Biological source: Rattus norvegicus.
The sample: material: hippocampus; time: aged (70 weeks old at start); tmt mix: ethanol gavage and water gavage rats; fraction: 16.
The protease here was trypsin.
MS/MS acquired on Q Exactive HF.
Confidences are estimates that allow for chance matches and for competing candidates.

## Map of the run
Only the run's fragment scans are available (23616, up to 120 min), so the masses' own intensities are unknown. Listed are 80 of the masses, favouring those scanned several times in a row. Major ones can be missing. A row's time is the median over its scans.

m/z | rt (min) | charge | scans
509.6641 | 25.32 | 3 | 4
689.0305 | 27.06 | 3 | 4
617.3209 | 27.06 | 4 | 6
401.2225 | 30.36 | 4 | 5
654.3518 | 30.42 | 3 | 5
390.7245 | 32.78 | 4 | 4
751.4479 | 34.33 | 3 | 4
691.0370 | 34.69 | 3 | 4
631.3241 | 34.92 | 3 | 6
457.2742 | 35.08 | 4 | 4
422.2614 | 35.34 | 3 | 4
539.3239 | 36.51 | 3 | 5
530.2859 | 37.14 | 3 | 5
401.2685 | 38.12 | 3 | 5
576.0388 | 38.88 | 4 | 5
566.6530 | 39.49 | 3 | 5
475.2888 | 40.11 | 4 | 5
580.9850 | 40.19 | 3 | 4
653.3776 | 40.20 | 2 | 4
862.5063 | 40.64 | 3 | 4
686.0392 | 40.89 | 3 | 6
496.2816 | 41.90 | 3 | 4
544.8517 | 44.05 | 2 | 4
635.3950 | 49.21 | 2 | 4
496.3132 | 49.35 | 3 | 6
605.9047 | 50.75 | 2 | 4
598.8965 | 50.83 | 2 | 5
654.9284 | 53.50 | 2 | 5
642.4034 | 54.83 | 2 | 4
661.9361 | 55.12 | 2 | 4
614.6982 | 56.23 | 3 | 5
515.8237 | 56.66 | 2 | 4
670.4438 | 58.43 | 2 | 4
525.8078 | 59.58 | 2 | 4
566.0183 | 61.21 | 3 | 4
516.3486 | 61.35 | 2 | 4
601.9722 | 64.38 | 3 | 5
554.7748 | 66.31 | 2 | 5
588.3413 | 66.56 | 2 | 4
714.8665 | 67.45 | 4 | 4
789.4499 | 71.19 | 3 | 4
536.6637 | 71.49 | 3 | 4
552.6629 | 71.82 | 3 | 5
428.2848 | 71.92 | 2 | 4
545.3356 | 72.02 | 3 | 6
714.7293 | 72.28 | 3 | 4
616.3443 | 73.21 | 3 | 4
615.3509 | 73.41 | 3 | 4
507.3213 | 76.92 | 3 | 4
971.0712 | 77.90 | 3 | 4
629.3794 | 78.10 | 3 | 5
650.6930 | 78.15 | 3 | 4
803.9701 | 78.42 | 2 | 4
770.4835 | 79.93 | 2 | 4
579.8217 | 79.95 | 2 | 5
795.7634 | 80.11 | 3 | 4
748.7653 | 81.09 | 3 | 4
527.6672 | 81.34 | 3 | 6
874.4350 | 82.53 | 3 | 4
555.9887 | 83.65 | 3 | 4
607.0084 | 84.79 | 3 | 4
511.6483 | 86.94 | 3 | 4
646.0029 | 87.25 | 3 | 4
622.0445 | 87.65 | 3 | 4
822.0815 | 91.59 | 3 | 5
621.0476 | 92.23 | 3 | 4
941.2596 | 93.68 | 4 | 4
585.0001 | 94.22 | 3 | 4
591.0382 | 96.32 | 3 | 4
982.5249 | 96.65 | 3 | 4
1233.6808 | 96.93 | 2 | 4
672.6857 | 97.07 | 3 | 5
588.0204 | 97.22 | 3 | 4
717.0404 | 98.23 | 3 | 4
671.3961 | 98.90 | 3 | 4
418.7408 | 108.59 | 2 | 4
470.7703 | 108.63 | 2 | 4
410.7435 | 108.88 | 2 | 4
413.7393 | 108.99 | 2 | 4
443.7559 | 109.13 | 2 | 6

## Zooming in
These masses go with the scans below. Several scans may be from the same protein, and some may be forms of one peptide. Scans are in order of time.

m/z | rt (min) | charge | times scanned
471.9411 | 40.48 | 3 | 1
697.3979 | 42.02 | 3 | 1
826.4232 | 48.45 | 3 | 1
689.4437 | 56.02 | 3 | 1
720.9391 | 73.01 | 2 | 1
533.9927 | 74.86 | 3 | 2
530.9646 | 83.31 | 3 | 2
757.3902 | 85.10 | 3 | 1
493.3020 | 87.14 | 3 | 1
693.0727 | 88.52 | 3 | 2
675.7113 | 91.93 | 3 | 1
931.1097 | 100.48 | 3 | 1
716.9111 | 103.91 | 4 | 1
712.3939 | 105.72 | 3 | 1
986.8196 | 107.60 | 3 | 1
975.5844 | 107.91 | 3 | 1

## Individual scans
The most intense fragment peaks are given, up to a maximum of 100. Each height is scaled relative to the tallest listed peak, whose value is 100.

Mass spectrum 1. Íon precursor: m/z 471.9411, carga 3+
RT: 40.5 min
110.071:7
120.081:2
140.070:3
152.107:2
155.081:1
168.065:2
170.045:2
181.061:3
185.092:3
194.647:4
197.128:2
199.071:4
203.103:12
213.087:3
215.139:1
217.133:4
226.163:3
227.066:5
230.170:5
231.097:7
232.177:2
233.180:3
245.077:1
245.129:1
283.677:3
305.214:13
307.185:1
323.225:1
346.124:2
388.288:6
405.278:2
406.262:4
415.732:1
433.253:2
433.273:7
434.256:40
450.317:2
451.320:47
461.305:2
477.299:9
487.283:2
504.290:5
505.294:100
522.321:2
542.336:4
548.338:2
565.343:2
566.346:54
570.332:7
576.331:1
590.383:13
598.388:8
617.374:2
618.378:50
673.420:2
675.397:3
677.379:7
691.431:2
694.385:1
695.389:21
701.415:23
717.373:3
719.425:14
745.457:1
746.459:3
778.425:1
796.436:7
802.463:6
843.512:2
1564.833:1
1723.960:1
Interpretation: [TMTpro]-EALTEDK[TMTpro]
Assignment confidence: very strong
Matched peaks: {"int. LT-H2O": 197.128, "int. TE-CO": 203.103, "int. TE-H2O": 213.087, "int. LT": 215.139, "y1 2+": 226.163, "int. ED-H2O": 227.066, "int. TE": 231.097, "int. ED": 245.077, "y2 2+": 283.677, "whole tag": 305.214, "int. TED": 346.124, "a1": 406.262, "b1": 434.256, "y1": 451.320, "a2": 477.299, "b2-H2O": 487.283, "b2": 505.294, "y2-H2O": 548.338, "y2": 566.346, "a3": 590.383, "b3": 618.378, "y3-H2O": 677.379, "a4": 691.431, "y3": 695.389, "b4-H2O": 701.415, "b4": 719.425, "y4-H2O": 778.425, "y4": 796.436}

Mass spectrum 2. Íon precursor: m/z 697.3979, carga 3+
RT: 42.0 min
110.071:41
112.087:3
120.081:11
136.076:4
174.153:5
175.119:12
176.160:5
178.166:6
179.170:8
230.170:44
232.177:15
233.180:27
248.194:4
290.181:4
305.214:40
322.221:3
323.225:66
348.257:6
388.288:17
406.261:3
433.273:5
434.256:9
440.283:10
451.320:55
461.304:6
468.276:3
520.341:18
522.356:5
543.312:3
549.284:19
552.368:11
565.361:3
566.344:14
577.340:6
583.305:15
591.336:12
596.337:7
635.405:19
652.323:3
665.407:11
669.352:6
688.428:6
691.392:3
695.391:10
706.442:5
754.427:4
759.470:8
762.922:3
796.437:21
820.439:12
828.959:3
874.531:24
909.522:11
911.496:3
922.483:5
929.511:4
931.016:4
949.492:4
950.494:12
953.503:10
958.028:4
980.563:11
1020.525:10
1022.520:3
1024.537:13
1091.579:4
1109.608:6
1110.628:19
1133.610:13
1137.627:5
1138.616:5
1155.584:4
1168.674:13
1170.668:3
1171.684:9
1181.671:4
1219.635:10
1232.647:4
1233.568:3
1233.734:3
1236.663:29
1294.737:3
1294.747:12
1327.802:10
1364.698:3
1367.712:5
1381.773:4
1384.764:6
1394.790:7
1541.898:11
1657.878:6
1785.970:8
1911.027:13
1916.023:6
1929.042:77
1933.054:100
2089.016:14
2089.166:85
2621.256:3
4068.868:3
Against scan 1, this peptide measures about 676.37 Da heavier. The peaks in common include scan 1's b1, y1, y2, y3 and y4. Shifted by that mass: scan 1's b2 to 1181.671 (b5 here), b3 to 1294.747 (b6 here).
Interpretation: [TMTpro]-EDK[TMTpro]EALTEDK[TMTpro]
Assignment confidence: very strong
Matched peaks: {"whole tag": 305.214, "a1": 406.261, "b1": 434.256, "y1": 451.320, "b2": 549.284, "y2": 566.344, "b5 2+": 591.336, "prec-H2O 3+": 691.392, "y3": 695.391, "b8 2+": 762.922, "y4": 796.437, "b9 2+": 820.439, "y9 2+": 828.959, "y5": 909.522, "y6": 980.563, "y7-H2O": 1091.579, "y7": 1109.608, "b4": 1110.628, "b5": 1181.671, "b6": 1294.747, "y8": 1541.898}

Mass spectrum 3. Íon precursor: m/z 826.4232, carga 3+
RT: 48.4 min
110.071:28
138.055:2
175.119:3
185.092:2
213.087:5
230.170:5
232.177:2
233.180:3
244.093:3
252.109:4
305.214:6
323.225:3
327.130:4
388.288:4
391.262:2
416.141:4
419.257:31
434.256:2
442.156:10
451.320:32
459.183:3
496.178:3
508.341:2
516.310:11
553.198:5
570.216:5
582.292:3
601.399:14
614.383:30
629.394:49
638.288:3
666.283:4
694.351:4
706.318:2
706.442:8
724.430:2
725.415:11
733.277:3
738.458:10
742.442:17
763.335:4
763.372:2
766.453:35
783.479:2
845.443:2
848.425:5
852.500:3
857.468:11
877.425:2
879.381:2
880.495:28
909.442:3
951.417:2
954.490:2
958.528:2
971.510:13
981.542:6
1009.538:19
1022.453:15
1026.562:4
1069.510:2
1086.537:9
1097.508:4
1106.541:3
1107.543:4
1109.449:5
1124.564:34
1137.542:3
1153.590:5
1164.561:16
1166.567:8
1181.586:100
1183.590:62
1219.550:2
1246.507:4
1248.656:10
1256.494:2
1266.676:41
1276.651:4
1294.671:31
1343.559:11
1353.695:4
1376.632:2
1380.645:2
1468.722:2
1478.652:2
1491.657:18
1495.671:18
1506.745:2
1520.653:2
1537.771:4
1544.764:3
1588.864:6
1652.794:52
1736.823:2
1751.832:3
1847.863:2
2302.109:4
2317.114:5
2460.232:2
Interpretation: [TMTpro]-NPLHNEDGLPN[Deamidated]NDQYK[TMTpro]
Assignment confidence: very strong
Matched peaks: {"immonium H": 110.071, "int. PN[Deamidated]-CO": 185.092, "int. PN[Deamidated]": 213.087, "int. NE": 244.093, "int. HN": 252.109, "whole tag": 305.214, "int. PN[Deamidated]N": 327.130, "a1": 391.262, "int. NEDG": 416.141, "b1": 419.257, "int. PN[Deamidated]ND": 442.156, "y1": 451.320, "int. HNED": 496.178, "b2": 516.310, "int. PN[Deamidated]NDQ": 570.216, "b8-H2O 2+": 582.292, "a3": 601.399, "y2": 614.383, "b3": 629.394, "int. PLHNED": 706.318, "y3-H2O": 724.430, "y3-NH3": 725.415, "int. PN[Deamidated]NDQY": 733.277, "a4": 738.458, "y3": 742.442, "b4": 766.453, "a5": 852.500, "y4": 857.468, "b5": 880.495, "y5-NH3": 954.490, "y5": 971.510, "a6": 981.542, "b6": 1009.538, "y6-NH3": 1069.510, "y6": 1086.537, "b7-NH3": 1107.543, "b7": 1124.564, "a8": 1153.590, "b8-NH3": 1164.561, "y7-NH3": 1166.567, "b8": 1181.586, "y7": 1183.590, "a9": 1266.676, "b9-H2O": 1276.651, "b9": 1294.671, "y9": 1353.695, "y10": 1468.722, "b11": 1506.745}

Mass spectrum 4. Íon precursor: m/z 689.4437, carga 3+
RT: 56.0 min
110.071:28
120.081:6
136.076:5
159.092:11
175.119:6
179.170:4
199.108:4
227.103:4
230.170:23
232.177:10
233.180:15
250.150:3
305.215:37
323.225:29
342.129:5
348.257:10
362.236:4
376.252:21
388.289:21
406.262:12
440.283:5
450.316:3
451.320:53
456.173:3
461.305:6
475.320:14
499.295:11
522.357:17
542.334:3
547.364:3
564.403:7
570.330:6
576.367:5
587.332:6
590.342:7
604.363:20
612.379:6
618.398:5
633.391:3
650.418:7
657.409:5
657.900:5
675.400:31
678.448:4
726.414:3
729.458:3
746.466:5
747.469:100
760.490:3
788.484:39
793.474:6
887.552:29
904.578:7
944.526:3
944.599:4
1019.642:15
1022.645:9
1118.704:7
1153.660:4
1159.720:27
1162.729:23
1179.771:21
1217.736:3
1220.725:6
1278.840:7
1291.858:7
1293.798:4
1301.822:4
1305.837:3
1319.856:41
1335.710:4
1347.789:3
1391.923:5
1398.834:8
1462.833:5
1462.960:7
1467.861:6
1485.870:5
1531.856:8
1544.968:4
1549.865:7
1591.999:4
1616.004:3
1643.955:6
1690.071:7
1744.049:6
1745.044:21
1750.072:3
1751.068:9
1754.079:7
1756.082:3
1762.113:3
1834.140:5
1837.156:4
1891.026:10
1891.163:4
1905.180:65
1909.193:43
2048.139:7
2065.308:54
Interpretation: [TMTpro]-AVEALVK[TMTpro]PQAK[TMTpro]
Assignment confidence: very strong
Matched peaks: {"whole tag": 305.215, "a1": 348.257, "b1": 376.252, "y1": 451.320, "b2": 475.320, "y2": 522.357, "a3": 576.367, "b3": 604.363, "y3-NH3": 633.391, "y3": 650.418, "b4": 675.400, "y4-H2O": 729.458, "y4": 747.469, "a5": 760.490, "b5": 788.484, "b6": 887.552, "y5": 1179.771, "y6": 1278.840, "a7": 1291.858, "b7": 1319.856, "y7": 1391.923, "y8": 1462.960, "b9": 1544.968, "y9": 1591.999, "b10": 1616.004}

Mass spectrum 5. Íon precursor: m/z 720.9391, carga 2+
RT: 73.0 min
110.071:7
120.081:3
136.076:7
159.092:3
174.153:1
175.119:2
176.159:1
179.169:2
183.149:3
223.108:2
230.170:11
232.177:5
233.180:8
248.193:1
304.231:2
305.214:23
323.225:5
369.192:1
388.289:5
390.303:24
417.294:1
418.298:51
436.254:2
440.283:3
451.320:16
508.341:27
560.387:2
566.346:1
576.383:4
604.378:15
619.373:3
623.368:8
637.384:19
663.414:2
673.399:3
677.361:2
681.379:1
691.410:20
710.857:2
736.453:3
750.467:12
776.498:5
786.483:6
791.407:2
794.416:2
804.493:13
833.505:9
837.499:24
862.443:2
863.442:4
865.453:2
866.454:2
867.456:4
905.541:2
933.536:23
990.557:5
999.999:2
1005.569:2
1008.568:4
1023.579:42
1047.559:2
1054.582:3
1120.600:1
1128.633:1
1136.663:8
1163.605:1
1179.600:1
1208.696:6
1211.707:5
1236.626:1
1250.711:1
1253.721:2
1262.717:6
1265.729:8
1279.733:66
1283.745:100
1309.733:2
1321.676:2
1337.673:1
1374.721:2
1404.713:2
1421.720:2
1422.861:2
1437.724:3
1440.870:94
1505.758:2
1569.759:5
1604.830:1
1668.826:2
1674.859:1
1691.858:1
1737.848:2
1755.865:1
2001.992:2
Interpretation: [TMTpro]-LWSLEGK[TMTpro]
Assignment confidence: moderate
Other possibilities: [TMTpro]-IWSLEGK[TMTpro] (very weak)
Matched peaks for the first candidate: {"immonium W": 159.092, "whole tag": 305.214, "a1": 390.303, "b1": 418.298, "y1": 451.320, "y2": 508.341, "a2": 576.383, "b2": 604.378, "y3-H2O": 619.373, "y3": 637.384, "a3": 663.414, "b3-H2O": 673.399, "b3": 691.410, "y4": 750.467, "a4": 776.498, "b4-H2O": 786.483, "b4": 804.493, "y5": 837.499, "a5": 905.541, "b5": 933.536, "b6": 990.557, "y6-H2O": 1005.569, "y6": 1023.579, "prec": 1440.870}

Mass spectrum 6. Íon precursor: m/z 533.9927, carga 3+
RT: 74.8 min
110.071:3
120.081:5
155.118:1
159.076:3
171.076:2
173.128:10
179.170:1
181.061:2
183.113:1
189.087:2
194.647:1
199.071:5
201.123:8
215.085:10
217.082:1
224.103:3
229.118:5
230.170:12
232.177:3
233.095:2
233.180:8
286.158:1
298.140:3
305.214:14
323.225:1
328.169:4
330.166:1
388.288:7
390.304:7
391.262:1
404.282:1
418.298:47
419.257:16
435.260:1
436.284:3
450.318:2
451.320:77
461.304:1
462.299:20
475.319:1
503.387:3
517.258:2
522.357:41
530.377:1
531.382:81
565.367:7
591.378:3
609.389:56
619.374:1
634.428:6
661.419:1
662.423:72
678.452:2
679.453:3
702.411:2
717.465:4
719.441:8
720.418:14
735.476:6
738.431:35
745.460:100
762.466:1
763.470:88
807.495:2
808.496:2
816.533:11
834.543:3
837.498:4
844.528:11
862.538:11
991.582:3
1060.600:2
Interpretation: [TMTpro]-LLMTVESAK[TMTpro]
Assignment confidence: very strong
Matched peaks: {"int. SA": 159.076, "int. TV-CO": 173.128, "int. TV-H2O": 183.113, "int. ES-CO": 189.087, "int. ES-H2O": 199.071, "int. TV": 201.123, "int. MT-H2O": 215.085, "int. ES": 217.082, "int. VE": 229.118, "int. MT": 233.095, "whole tag": 305.214, "int. TVE": 330.166, "a1": 390.304, "b1": 418.298, "y5 2+": 419.257, "y1": 451.320, "a2": 503.387, "y2": 522.357, "b2": 531.382, "y3-H2O": 591.378, "y3": 609.389, "a3": 634.428, "b3": 662.423, "y4-H2O": 720.418, "a4": 735.476, "y4": 738.431, "b4-H2O": 745.460, "b4": 763.470, "a5": 834.543, "y5": 837.498, "b5-H2O": 844.528, "b5": 862.538, "b6": 991.582, "b7-H2O": 1060.600}

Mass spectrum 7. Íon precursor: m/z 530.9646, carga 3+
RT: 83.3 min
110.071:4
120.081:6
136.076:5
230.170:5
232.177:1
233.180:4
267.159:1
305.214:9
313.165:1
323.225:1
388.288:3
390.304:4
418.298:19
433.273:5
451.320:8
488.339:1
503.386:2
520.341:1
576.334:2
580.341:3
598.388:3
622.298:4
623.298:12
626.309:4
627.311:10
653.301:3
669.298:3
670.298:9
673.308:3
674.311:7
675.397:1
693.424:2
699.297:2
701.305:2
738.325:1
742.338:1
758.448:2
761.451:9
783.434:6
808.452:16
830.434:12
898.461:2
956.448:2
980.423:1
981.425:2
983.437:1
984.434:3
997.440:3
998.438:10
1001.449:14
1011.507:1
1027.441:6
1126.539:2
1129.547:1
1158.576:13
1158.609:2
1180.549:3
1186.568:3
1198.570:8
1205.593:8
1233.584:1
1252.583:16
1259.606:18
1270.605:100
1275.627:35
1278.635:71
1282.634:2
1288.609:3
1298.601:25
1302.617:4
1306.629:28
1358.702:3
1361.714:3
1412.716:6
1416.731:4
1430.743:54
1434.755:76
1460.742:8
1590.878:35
Interpretation: [TMTpro]-QFLDYFK[TMTpro] and a sodium ion in place of a proton (+21.982 Da), position not fixed by the fragments
Assignment confidence: weak
Matched peaks: {"immonium F": 120.081, "immonium Y": 136.076, "whole tag": 305.214, "b1": 433.273, "y1": 451.320, "b2": 580.341, "y2": 598.388, "b3": 693.424, "y3": 761.451, "b4": 830.434, "y4": 898.461, "y6": 1158.609, "prec": 1590.878}

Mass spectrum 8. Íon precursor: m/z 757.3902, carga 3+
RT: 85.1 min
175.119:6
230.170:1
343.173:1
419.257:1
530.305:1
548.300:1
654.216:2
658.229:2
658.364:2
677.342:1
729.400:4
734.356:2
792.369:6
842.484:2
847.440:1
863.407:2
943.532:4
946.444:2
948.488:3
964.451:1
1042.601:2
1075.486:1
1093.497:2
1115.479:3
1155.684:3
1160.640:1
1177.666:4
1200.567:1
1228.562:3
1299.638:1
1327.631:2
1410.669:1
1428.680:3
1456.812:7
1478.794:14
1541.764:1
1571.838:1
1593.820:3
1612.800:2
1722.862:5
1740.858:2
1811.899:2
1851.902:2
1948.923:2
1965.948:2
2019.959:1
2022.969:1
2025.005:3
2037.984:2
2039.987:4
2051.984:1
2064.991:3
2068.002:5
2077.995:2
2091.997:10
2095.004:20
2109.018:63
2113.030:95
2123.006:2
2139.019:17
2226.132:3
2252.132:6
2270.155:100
Interpretation: [TMTpro]-NEEDATELVTLAQAVNAR with a sodium ion in place of a proton (+21.982 Da) (unlocalised)
Assignment confidence: strong
Matched peaks: {"y1": 175.119, "y3-NH3": 343.173, "b1": 419.257, "y5": 530.305, "b2": 548.300, "y6": 658.364, "b3": 677.342, "y7": 729.400, "b4": 792.369, "y8": 842.484, "b5": 863.407, "y9": 943.532, "b6-H2O": 946.444, "b6": 964.451, "y10": 1042.601, "b7": 1115.479, "y11": 1155.684, "a8": 1200.567, "b8": 1228.562, "a9": 1299.638, "b9": 1327.631, "b10-H2O": 1410.669, "b10": 1428.680, "y14": 1478.794, "b11": 1541.764, "y15": 1593.820, "b12": 1612.800, "y16": 1722.862, "b13": 1740.858, "b14": 1811.899, "y17": 1851.902, "b16": 2025.005, "prec": 2270.155}

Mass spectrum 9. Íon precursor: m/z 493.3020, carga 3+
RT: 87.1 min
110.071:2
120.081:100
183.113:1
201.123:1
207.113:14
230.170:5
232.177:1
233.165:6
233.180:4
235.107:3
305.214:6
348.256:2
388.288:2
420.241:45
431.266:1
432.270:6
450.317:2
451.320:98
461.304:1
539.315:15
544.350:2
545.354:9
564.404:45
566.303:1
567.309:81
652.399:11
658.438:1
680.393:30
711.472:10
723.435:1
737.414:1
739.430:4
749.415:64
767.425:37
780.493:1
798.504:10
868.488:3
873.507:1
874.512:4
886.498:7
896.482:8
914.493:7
Interpretation: [TMTpro]-DFISFIK[TMTpro]
Assignment confidence: very strong
Matched peaks: {"immonium F": 120.081, "int. IS-H2O": 183.113, "int. IS": 201.123, "int. SF-CO": 207.113, "int. SF": 235.107, "whole tag": 305.214, "b1": 420.241, "y1": 451.320, "a2": 539.315, "y2": 564.404, "b2": 567.309, "a3": 652.399, "b3": 680.393, "y3": 711.472, "a4": 739.430, "b4-H2O": 749.415, "b4": 767.425, "y4-H2O": 780.493, "y4": 798.504, "a5": 886.498, "b5-H2O": 896.482, "b5": 914.493}

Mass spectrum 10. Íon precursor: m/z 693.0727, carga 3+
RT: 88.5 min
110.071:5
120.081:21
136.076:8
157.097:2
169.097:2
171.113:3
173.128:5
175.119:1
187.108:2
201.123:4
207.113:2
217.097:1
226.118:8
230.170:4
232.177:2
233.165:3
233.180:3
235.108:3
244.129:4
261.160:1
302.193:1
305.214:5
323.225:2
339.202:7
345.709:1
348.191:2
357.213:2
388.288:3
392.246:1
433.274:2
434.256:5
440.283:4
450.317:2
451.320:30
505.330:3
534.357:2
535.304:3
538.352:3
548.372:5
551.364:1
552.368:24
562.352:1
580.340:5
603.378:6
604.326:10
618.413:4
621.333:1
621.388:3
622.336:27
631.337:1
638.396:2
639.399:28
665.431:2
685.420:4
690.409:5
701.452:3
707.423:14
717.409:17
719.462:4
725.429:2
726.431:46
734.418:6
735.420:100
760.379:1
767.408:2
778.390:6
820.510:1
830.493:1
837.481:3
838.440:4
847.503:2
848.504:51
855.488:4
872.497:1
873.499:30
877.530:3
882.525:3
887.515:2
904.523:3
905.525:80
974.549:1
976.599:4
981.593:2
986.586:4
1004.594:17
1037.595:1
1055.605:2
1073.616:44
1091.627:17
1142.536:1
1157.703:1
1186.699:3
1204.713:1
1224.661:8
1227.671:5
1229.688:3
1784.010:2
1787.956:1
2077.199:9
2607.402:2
Interpretation: [TMTpro]-ETSIIGVSLFSSTK[TMTpro]
Assignment confidence: very strong
Matched peaks: {"immonium F": 120.081, "int. GV": 157.097, "int. VS-H2O": 169.097, "int. IG": 171.113, "int. SI-CO": 173.128, "int. VS": 187.108, "int. SI": 201.123, "int. FS-CO": 207.113, "int. FS-H2O": 217.097, "int. GVS-H2O": 226.118, "int. LF-CO": 233.165, "int. FS": 235.108, "int. GVS": 244.129, "int. LF": 261.160, "whole tag": 305.214, "int. SLF": 348.191, "int. IGVS": 357.213, "b1": 434.256, "y1": 451.320, "y2-H2O": 534.357, "b2": 535.304, "y2": 552.368, "b3-H2O": 604.326, "y3-H2O": 621.388, "b3": 622.336, "y3": 639.399, "a4": 707.423, "b4-H2O": 717.409, "y4": 726.431, "b4": 735.420, "a5": 820.510, "b5-H2O": 830.493, "b5": 848.504, "y5-H2O": 855.488, "y5": 873.499, "a6": 877.530, "b6-H2O": 887.515, "b6": 905.525, "a7": 976.599, "y6": 986.586, "b7": 1004.594, "y7-H2O": 1055.605, "y7": 1073.616, "b8": 1091.627, "b9-H2O": 1186.699, "b9": 1204.713, "prec": 2077.199}

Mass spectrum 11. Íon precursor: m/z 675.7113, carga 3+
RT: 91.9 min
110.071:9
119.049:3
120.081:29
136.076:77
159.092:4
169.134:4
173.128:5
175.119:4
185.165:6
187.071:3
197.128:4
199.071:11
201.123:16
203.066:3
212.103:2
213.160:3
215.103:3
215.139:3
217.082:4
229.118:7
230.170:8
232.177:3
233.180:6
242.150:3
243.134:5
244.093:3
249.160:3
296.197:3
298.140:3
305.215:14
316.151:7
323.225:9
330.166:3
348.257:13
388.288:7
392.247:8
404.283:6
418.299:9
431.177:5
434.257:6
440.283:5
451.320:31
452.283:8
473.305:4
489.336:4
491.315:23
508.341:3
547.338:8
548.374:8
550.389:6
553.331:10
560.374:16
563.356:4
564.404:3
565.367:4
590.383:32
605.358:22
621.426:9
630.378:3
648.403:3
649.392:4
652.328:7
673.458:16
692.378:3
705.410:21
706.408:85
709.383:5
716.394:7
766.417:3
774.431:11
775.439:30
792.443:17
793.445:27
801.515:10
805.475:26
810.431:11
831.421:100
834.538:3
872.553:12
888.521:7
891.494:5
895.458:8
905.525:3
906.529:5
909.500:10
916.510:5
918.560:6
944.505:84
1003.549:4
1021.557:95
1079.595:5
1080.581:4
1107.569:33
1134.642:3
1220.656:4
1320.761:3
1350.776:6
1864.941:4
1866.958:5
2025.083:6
Interpretation: [TMTpro]-FTYDLYLVTN[Ammonia-loss]GK[TMTpro]
Assignment confidence: weak
Matched peaks: {"immonium F": 120.081, "immonium Y": 136.076, "int. VT-CO": 173.128, "int. LV-CO": 185.165, "int. TN[Ammonia-loss]": 199.071, "int. VT": 201.123, "int. LV": 213.160, "int. DL": 229.118, "int. VTN[Ammonia-loss]": 298.140, "whole tag": 305.215, "y1": 451.320, "b1": 452.283, "y2-NH3": 491.315, "y2": 508.341, "b2": 553.331, "y3": 605.358, "y4": 706.408, "b3": 716.394, "y5": 805.475, "b4": 831.421, "a5": 916.510, "y6": 918.560, "b5": 944.505, "b6": 1107.569, "b7": 1220.656}

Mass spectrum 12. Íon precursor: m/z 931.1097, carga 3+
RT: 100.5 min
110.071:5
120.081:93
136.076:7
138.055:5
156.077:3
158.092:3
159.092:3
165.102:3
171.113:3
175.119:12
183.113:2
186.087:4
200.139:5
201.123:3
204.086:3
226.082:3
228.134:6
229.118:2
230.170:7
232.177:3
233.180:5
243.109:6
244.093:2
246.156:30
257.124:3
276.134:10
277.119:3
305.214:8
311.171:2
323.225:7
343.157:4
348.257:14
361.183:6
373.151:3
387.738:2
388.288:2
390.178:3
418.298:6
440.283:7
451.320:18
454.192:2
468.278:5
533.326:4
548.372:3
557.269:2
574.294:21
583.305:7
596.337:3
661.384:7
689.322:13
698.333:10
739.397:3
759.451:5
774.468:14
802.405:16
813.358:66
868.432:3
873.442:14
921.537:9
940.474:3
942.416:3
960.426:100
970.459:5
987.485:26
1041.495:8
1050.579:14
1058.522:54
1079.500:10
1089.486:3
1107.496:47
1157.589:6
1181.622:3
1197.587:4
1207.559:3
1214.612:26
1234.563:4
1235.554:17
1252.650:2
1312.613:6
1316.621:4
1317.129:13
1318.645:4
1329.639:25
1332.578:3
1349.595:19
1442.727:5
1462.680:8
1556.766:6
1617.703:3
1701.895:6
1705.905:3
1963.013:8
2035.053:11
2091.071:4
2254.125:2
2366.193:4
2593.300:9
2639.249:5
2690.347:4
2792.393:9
Interpretation: [TMTpro]-YDDDFFQNLDGVANALDNVDAR
Assignment confidence: very strong
Matched peaks: {"immonium F": 120.081, "immonium Y": 136.076, "y1-NH3": 158.092, "int. VA": 171.113, "y1": 175.119, "int. AN": 186.087, "int. NL-CO": 200.139, "int. LD-CO": 201.123, "int. NL": 228.134, "int. LD": 229.118, "int. QN": 243.109, "y2": 246.156, "int. ANA": 257.124, "int. FQ": 276.134, "whole tag": 305.214, "y3": 361.183, "int. FQN": 390.178, "a1": 440.283, "b1": 468.278, "y5-NH3": 557.269, "y5": 574.294, "b2": 583.305, "y6": 689.322, "b3": 698.333, "y7": 802.405, "b4": 813.358, "y8": 873.442, "b5-H2O": 942.416, "b5": 960.426, "y9-NH3": 970.459, "y9": 987.485, "y10-NH3": 1041.495, "y10": 1058.522, "a6": 1079.500, "b6-H2O": 1089.486, "b6": 1107.496, "y11": 1157.589, "y12-NH3": 1197.587, "a7": 1207.559, "y12": 1214.612, "b7": 1235.554, "y13-NH3": 1312.613, "y13": 1329.639, "b8-NH3": 1332.578, "b8": 1349.595, "y14": 1442.727, "b9": 1462.680, "y15": 1556.766, "b11-NH3": 1617.703}

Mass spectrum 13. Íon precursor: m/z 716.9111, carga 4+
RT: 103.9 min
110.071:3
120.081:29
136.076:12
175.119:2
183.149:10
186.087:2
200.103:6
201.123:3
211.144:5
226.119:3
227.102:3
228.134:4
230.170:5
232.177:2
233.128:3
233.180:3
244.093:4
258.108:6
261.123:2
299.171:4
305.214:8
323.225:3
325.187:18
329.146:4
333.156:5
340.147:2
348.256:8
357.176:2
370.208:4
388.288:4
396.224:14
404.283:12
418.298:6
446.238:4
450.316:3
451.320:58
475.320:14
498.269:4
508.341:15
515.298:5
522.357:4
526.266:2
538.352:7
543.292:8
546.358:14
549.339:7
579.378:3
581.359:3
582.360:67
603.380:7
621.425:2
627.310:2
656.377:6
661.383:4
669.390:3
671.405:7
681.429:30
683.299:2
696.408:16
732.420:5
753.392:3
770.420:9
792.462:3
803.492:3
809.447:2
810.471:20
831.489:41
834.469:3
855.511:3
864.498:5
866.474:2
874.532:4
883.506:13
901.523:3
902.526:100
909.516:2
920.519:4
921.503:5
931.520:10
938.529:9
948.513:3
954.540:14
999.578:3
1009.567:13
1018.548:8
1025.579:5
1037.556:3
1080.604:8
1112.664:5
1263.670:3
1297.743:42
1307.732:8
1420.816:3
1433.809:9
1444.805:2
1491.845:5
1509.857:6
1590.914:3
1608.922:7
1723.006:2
Interpretation: [TMTpro]-VAAGDLAPINAFIGGLAAQEVMK[TMTpro]
Assignment confidence: very strong
Matched peaks: {"immonium F": 120.081, "int. PI-CO": 183.149, "int. NA": 186.087, "int. AQ": 200.103, "int. PI": 211.144, "int. IN": 228.134, "int. AGD": 244.093, "int. QE": 258.108, "int. INA": 299.171, "whole tag": 305.214, "int. PIN": 325.187, "int. AQE": 329.146, "int. NAF": 333.156, "int. QEV": 357.176, "int. APIN": 396.224, "b1": 404.283, "int. INAF": 446.238, "y1": 451.320, "b2": 475.320, "int. PINAF": 543.292, "b3": 546.358, "y2": 582.360, "b4": 603.380, "int. PINAFI": 656.377, "y3": 681.429, "y4-H2O": 792.462, "a6": 803.492, "y4": 810.471, "b6": 831.489, "a7": 874.532, "b7": 902.526, "y5-H2O": 920.519, "y5-NH3": 921.503, "y5": 938.529, "b8": 999.578, "y6": 1009.567, "y7": 1080.604, "b9": 1112.664, "b11": 1297.743, "y10": 1307.732, "y11": 1420.816, "b12": 1444.805}

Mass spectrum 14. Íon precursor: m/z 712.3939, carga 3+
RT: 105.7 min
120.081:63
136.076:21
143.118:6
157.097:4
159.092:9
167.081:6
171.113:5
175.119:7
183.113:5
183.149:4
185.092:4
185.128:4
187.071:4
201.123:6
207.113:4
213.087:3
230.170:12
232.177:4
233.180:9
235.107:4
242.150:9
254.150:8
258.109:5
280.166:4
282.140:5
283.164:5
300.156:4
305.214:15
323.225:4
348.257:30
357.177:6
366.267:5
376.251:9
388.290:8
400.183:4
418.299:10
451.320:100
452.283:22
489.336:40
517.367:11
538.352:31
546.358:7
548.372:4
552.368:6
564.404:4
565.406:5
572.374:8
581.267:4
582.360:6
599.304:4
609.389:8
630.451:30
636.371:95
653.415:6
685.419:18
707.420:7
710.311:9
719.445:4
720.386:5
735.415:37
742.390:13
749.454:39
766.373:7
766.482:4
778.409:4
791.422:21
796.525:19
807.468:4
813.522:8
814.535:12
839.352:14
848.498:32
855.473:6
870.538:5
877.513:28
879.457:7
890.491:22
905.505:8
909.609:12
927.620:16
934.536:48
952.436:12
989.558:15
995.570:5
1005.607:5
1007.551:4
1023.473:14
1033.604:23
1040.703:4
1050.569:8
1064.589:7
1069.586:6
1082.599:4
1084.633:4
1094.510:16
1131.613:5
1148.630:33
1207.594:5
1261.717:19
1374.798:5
Interpretation: [TMTpro]-FPWLFSFGYFSK[TMTpro] as its M+1 isotope
Assignment confidence: very strong
Matched peaks: {"immonium F": 120.081, "immonium Y": 136.076, "immonium W": 159.092, "whole tag": 305.214, "y1": 451.320, "b1": 452.283, "y2": 538.352, "y3": 685.419, "a3": 707.420, "b3": 735.415, "b4": 848.498, "y5": 905.505, "b5": 995.570, "b6-H2O": 1064.589, "b6": 1082.599}

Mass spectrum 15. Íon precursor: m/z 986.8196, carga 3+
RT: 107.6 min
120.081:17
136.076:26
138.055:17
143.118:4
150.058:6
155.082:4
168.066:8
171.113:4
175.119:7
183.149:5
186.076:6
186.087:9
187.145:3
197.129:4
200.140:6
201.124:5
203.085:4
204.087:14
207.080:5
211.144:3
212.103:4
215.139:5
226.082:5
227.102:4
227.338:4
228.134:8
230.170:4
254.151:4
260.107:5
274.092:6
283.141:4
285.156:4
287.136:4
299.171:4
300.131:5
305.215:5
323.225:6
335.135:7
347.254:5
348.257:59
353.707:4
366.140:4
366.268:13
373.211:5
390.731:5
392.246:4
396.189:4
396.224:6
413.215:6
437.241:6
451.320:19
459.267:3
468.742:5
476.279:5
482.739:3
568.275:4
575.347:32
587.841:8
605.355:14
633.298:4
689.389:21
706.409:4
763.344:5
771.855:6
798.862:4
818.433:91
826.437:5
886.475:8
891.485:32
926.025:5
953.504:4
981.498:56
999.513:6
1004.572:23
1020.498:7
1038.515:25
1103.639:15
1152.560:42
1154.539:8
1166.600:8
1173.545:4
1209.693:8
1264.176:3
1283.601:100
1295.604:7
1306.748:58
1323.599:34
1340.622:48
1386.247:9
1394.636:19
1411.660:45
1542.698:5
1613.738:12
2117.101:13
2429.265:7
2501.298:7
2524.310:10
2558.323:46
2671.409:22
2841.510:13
Interpretation: [TMTpro]-GGGVNEYGNMGAMAVTLAQTLGQNLGM
Assignment confidence: very strong
Matched peaks: {"immonium Y": 136.076, "int. AV-CO": 143.118, "y1": 150.058, "int. AV": 171.113, "int. GQ": 186.087, "int. TL-CO": 187.145, "int. TL-H2O": 197.129, "int. NL-CO": 200.140, "int. VT": 201.124, "int. AM": 203.085, "y2": 207.080, "int. TL": 215.139, "int. NL": 228.134, "int. MGA": 260.107, "int. NLG": 285.156, "int. LGQ": 299.171, "int. GQN": 300.131, "whole tag": 305.215, "int. YGN": 335.135, "int. LGQN": 413.215, "b3": 476.279, "b4": 575.347, "b5": 689.389, "b6": 818.433, "a7": 953.504, "b7": 981.498, "b8-H2O": 1020.498, "b8": 1038.515, "b9": 1152.560, "b10": 1283.601, "b11-NH3": 1323.599, "b11": 1340.622, "b12-NH3": 1394.636, "b12": 1411.660, "b13": 1542.698, "b14": 1613.738}

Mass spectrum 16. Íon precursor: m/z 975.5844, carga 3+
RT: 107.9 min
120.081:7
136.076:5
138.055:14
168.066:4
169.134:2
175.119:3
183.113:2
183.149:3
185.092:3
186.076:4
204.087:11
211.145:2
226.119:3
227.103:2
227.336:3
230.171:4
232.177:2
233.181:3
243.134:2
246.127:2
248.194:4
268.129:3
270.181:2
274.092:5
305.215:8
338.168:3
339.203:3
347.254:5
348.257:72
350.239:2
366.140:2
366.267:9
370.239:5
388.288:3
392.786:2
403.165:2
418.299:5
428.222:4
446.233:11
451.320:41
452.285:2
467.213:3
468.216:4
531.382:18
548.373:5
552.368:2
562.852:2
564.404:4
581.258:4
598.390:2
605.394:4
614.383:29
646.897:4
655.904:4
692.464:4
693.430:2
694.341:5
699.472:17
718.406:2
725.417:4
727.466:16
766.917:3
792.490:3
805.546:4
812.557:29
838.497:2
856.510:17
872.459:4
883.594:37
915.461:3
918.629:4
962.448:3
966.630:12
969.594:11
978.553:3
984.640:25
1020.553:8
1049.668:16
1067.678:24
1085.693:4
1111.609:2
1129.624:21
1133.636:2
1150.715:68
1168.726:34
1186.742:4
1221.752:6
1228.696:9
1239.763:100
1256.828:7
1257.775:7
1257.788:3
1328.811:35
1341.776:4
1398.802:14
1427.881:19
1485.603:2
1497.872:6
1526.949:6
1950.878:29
Interpretation: [TMTpro]-IIPAIATTTAAVVGLVC[Carbamidomethyl]LELYK[TMTpro]
Assignment confidence: very strong
Matched peaks: {"immonium Y": 136.076, "int. IP-CO": 183.149, "int. IP": 211.145, "int. LE": 243.134, "int. AVV": 270.181, "whole tag": 305.215, "int. C[Carbamidomethyl]LE": 403.165, "b1": 418.299, "y1": 451.320, "b2": 531.382, "y2": 614.383, "b4": 699.472, "y3": 727.466, "b5": 812.557, "y4-H2O": 838.497, "y4": 856.510, "b6": 883.594, "b7-H2O": 966.630, "y5": 969.594, "b7": 984.640, "b8-H2O": 1067.678, "b8": 1085.693, "y6-H2O": 1111.609, "y6": 1129.624, "b9-H2O": 1168.726, "b9": 1186.742, "y7": 1228.696, "b10-H2O": 1239.763, "b10": 1257.775, "b11": 1328.811, "y8": 1341.776, "y9": 1398.802, "b12": 1427.881, "y10": 1497.872, "b13": 1526.949}

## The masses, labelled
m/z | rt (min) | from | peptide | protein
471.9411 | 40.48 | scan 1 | [TMTpro]-EALTEDK[TMTpro] | Uba1
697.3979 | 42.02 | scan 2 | [TMTpro]-EDK[TMTpro]EALTEDK[TMTpro] | Uba1
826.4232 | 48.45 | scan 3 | [TMTpro]-NPLHNEDGLPN[Deamidated]NDQYK[TMTpro] | Grin2a
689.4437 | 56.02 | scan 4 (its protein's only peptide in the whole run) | [TMTpro]-AVEALVK[TMTpro]PQAK[TMTpro] | Srebf2 (rests on one peptide)
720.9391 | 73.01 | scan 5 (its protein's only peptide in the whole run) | [TMTpro]-LWSLEGK[TMTpro] (I or L uncertain) | Hexa (rests on one peptide)
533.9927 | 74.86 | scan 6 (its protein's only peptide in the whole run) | [TMTpro]-LLMTVESAK[TMTpro] | Setd3 (rests on one peptide)
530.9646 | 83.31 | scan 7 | [TMTpro]-QFLDYFK[TMTpro] + a sodium ion in place of a proton (+21.982 Da) (site open) (only a guess) | Uba1, if the peptide is right
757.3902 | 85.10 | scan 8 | [TMTpro]-NEEDATELVTLAQAVNAR and a sodium ion in place of a proton (+21.982 Da), position not fixed by the fragments | Uba1
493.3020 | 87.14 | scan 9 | [TMTpro]-DFISFIK[TMTpro] | Grin2a
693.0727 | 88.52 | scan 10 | [TMTpro]-ETSIIGVSLFSSTK[TMTpro] | Cryz
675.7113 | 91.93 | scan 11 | [TMTpro]-FTYDLYLVTN[Ammonia-loss]GK[TMTpro] (only a guess) | Grin2a (or a close relative), if the peptide is right
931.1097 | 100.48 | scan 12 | [TMTpro]-YDDDFFQNLDGVANALDNVDAR | Uba1
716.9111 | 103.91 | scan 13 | [TMTpro]-VAAGDLAPINAFIGGLAAQEVMK[TMTpro] | Uba1
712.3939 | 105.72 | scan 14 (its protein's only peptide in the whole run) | [TMTpro]-FPWLFSFGYFSK[TMTpro] as its M+1 isotope | Sccpdh (rests on one peptide)
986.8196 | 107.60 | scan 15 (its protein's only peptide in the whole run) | [TMTpro]-GGGVNEYGNMGAMAVTLAQTLGQNLGM | Adam11 (rests on one peptide)
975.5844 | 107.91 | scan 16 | [TMTpro]-IIPAIATTTAAVVGLVC[Carbamidomethyl]LELYK[TMTpro] | Uba1

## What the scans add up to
- Scans 1, 2, 8, 12, 13 and 16: 6 peptides of Ubiquitin-like modifier-activating enzyme 1 (Uba1, Q5U300). These scans cover residues 351-368, 389-411, 434-443, 560-581 and 890-911 of its 1058 residues. Scan 7 may belong here too.
- Scans 3 and 9: 2 peptides of Glutamate receptor ionotropic, NMDA 2A (Grin2a, Q00959). These scans cover residues 182-188 and 1170-1185 of its 1464 residues. Scan 11 may belong here too.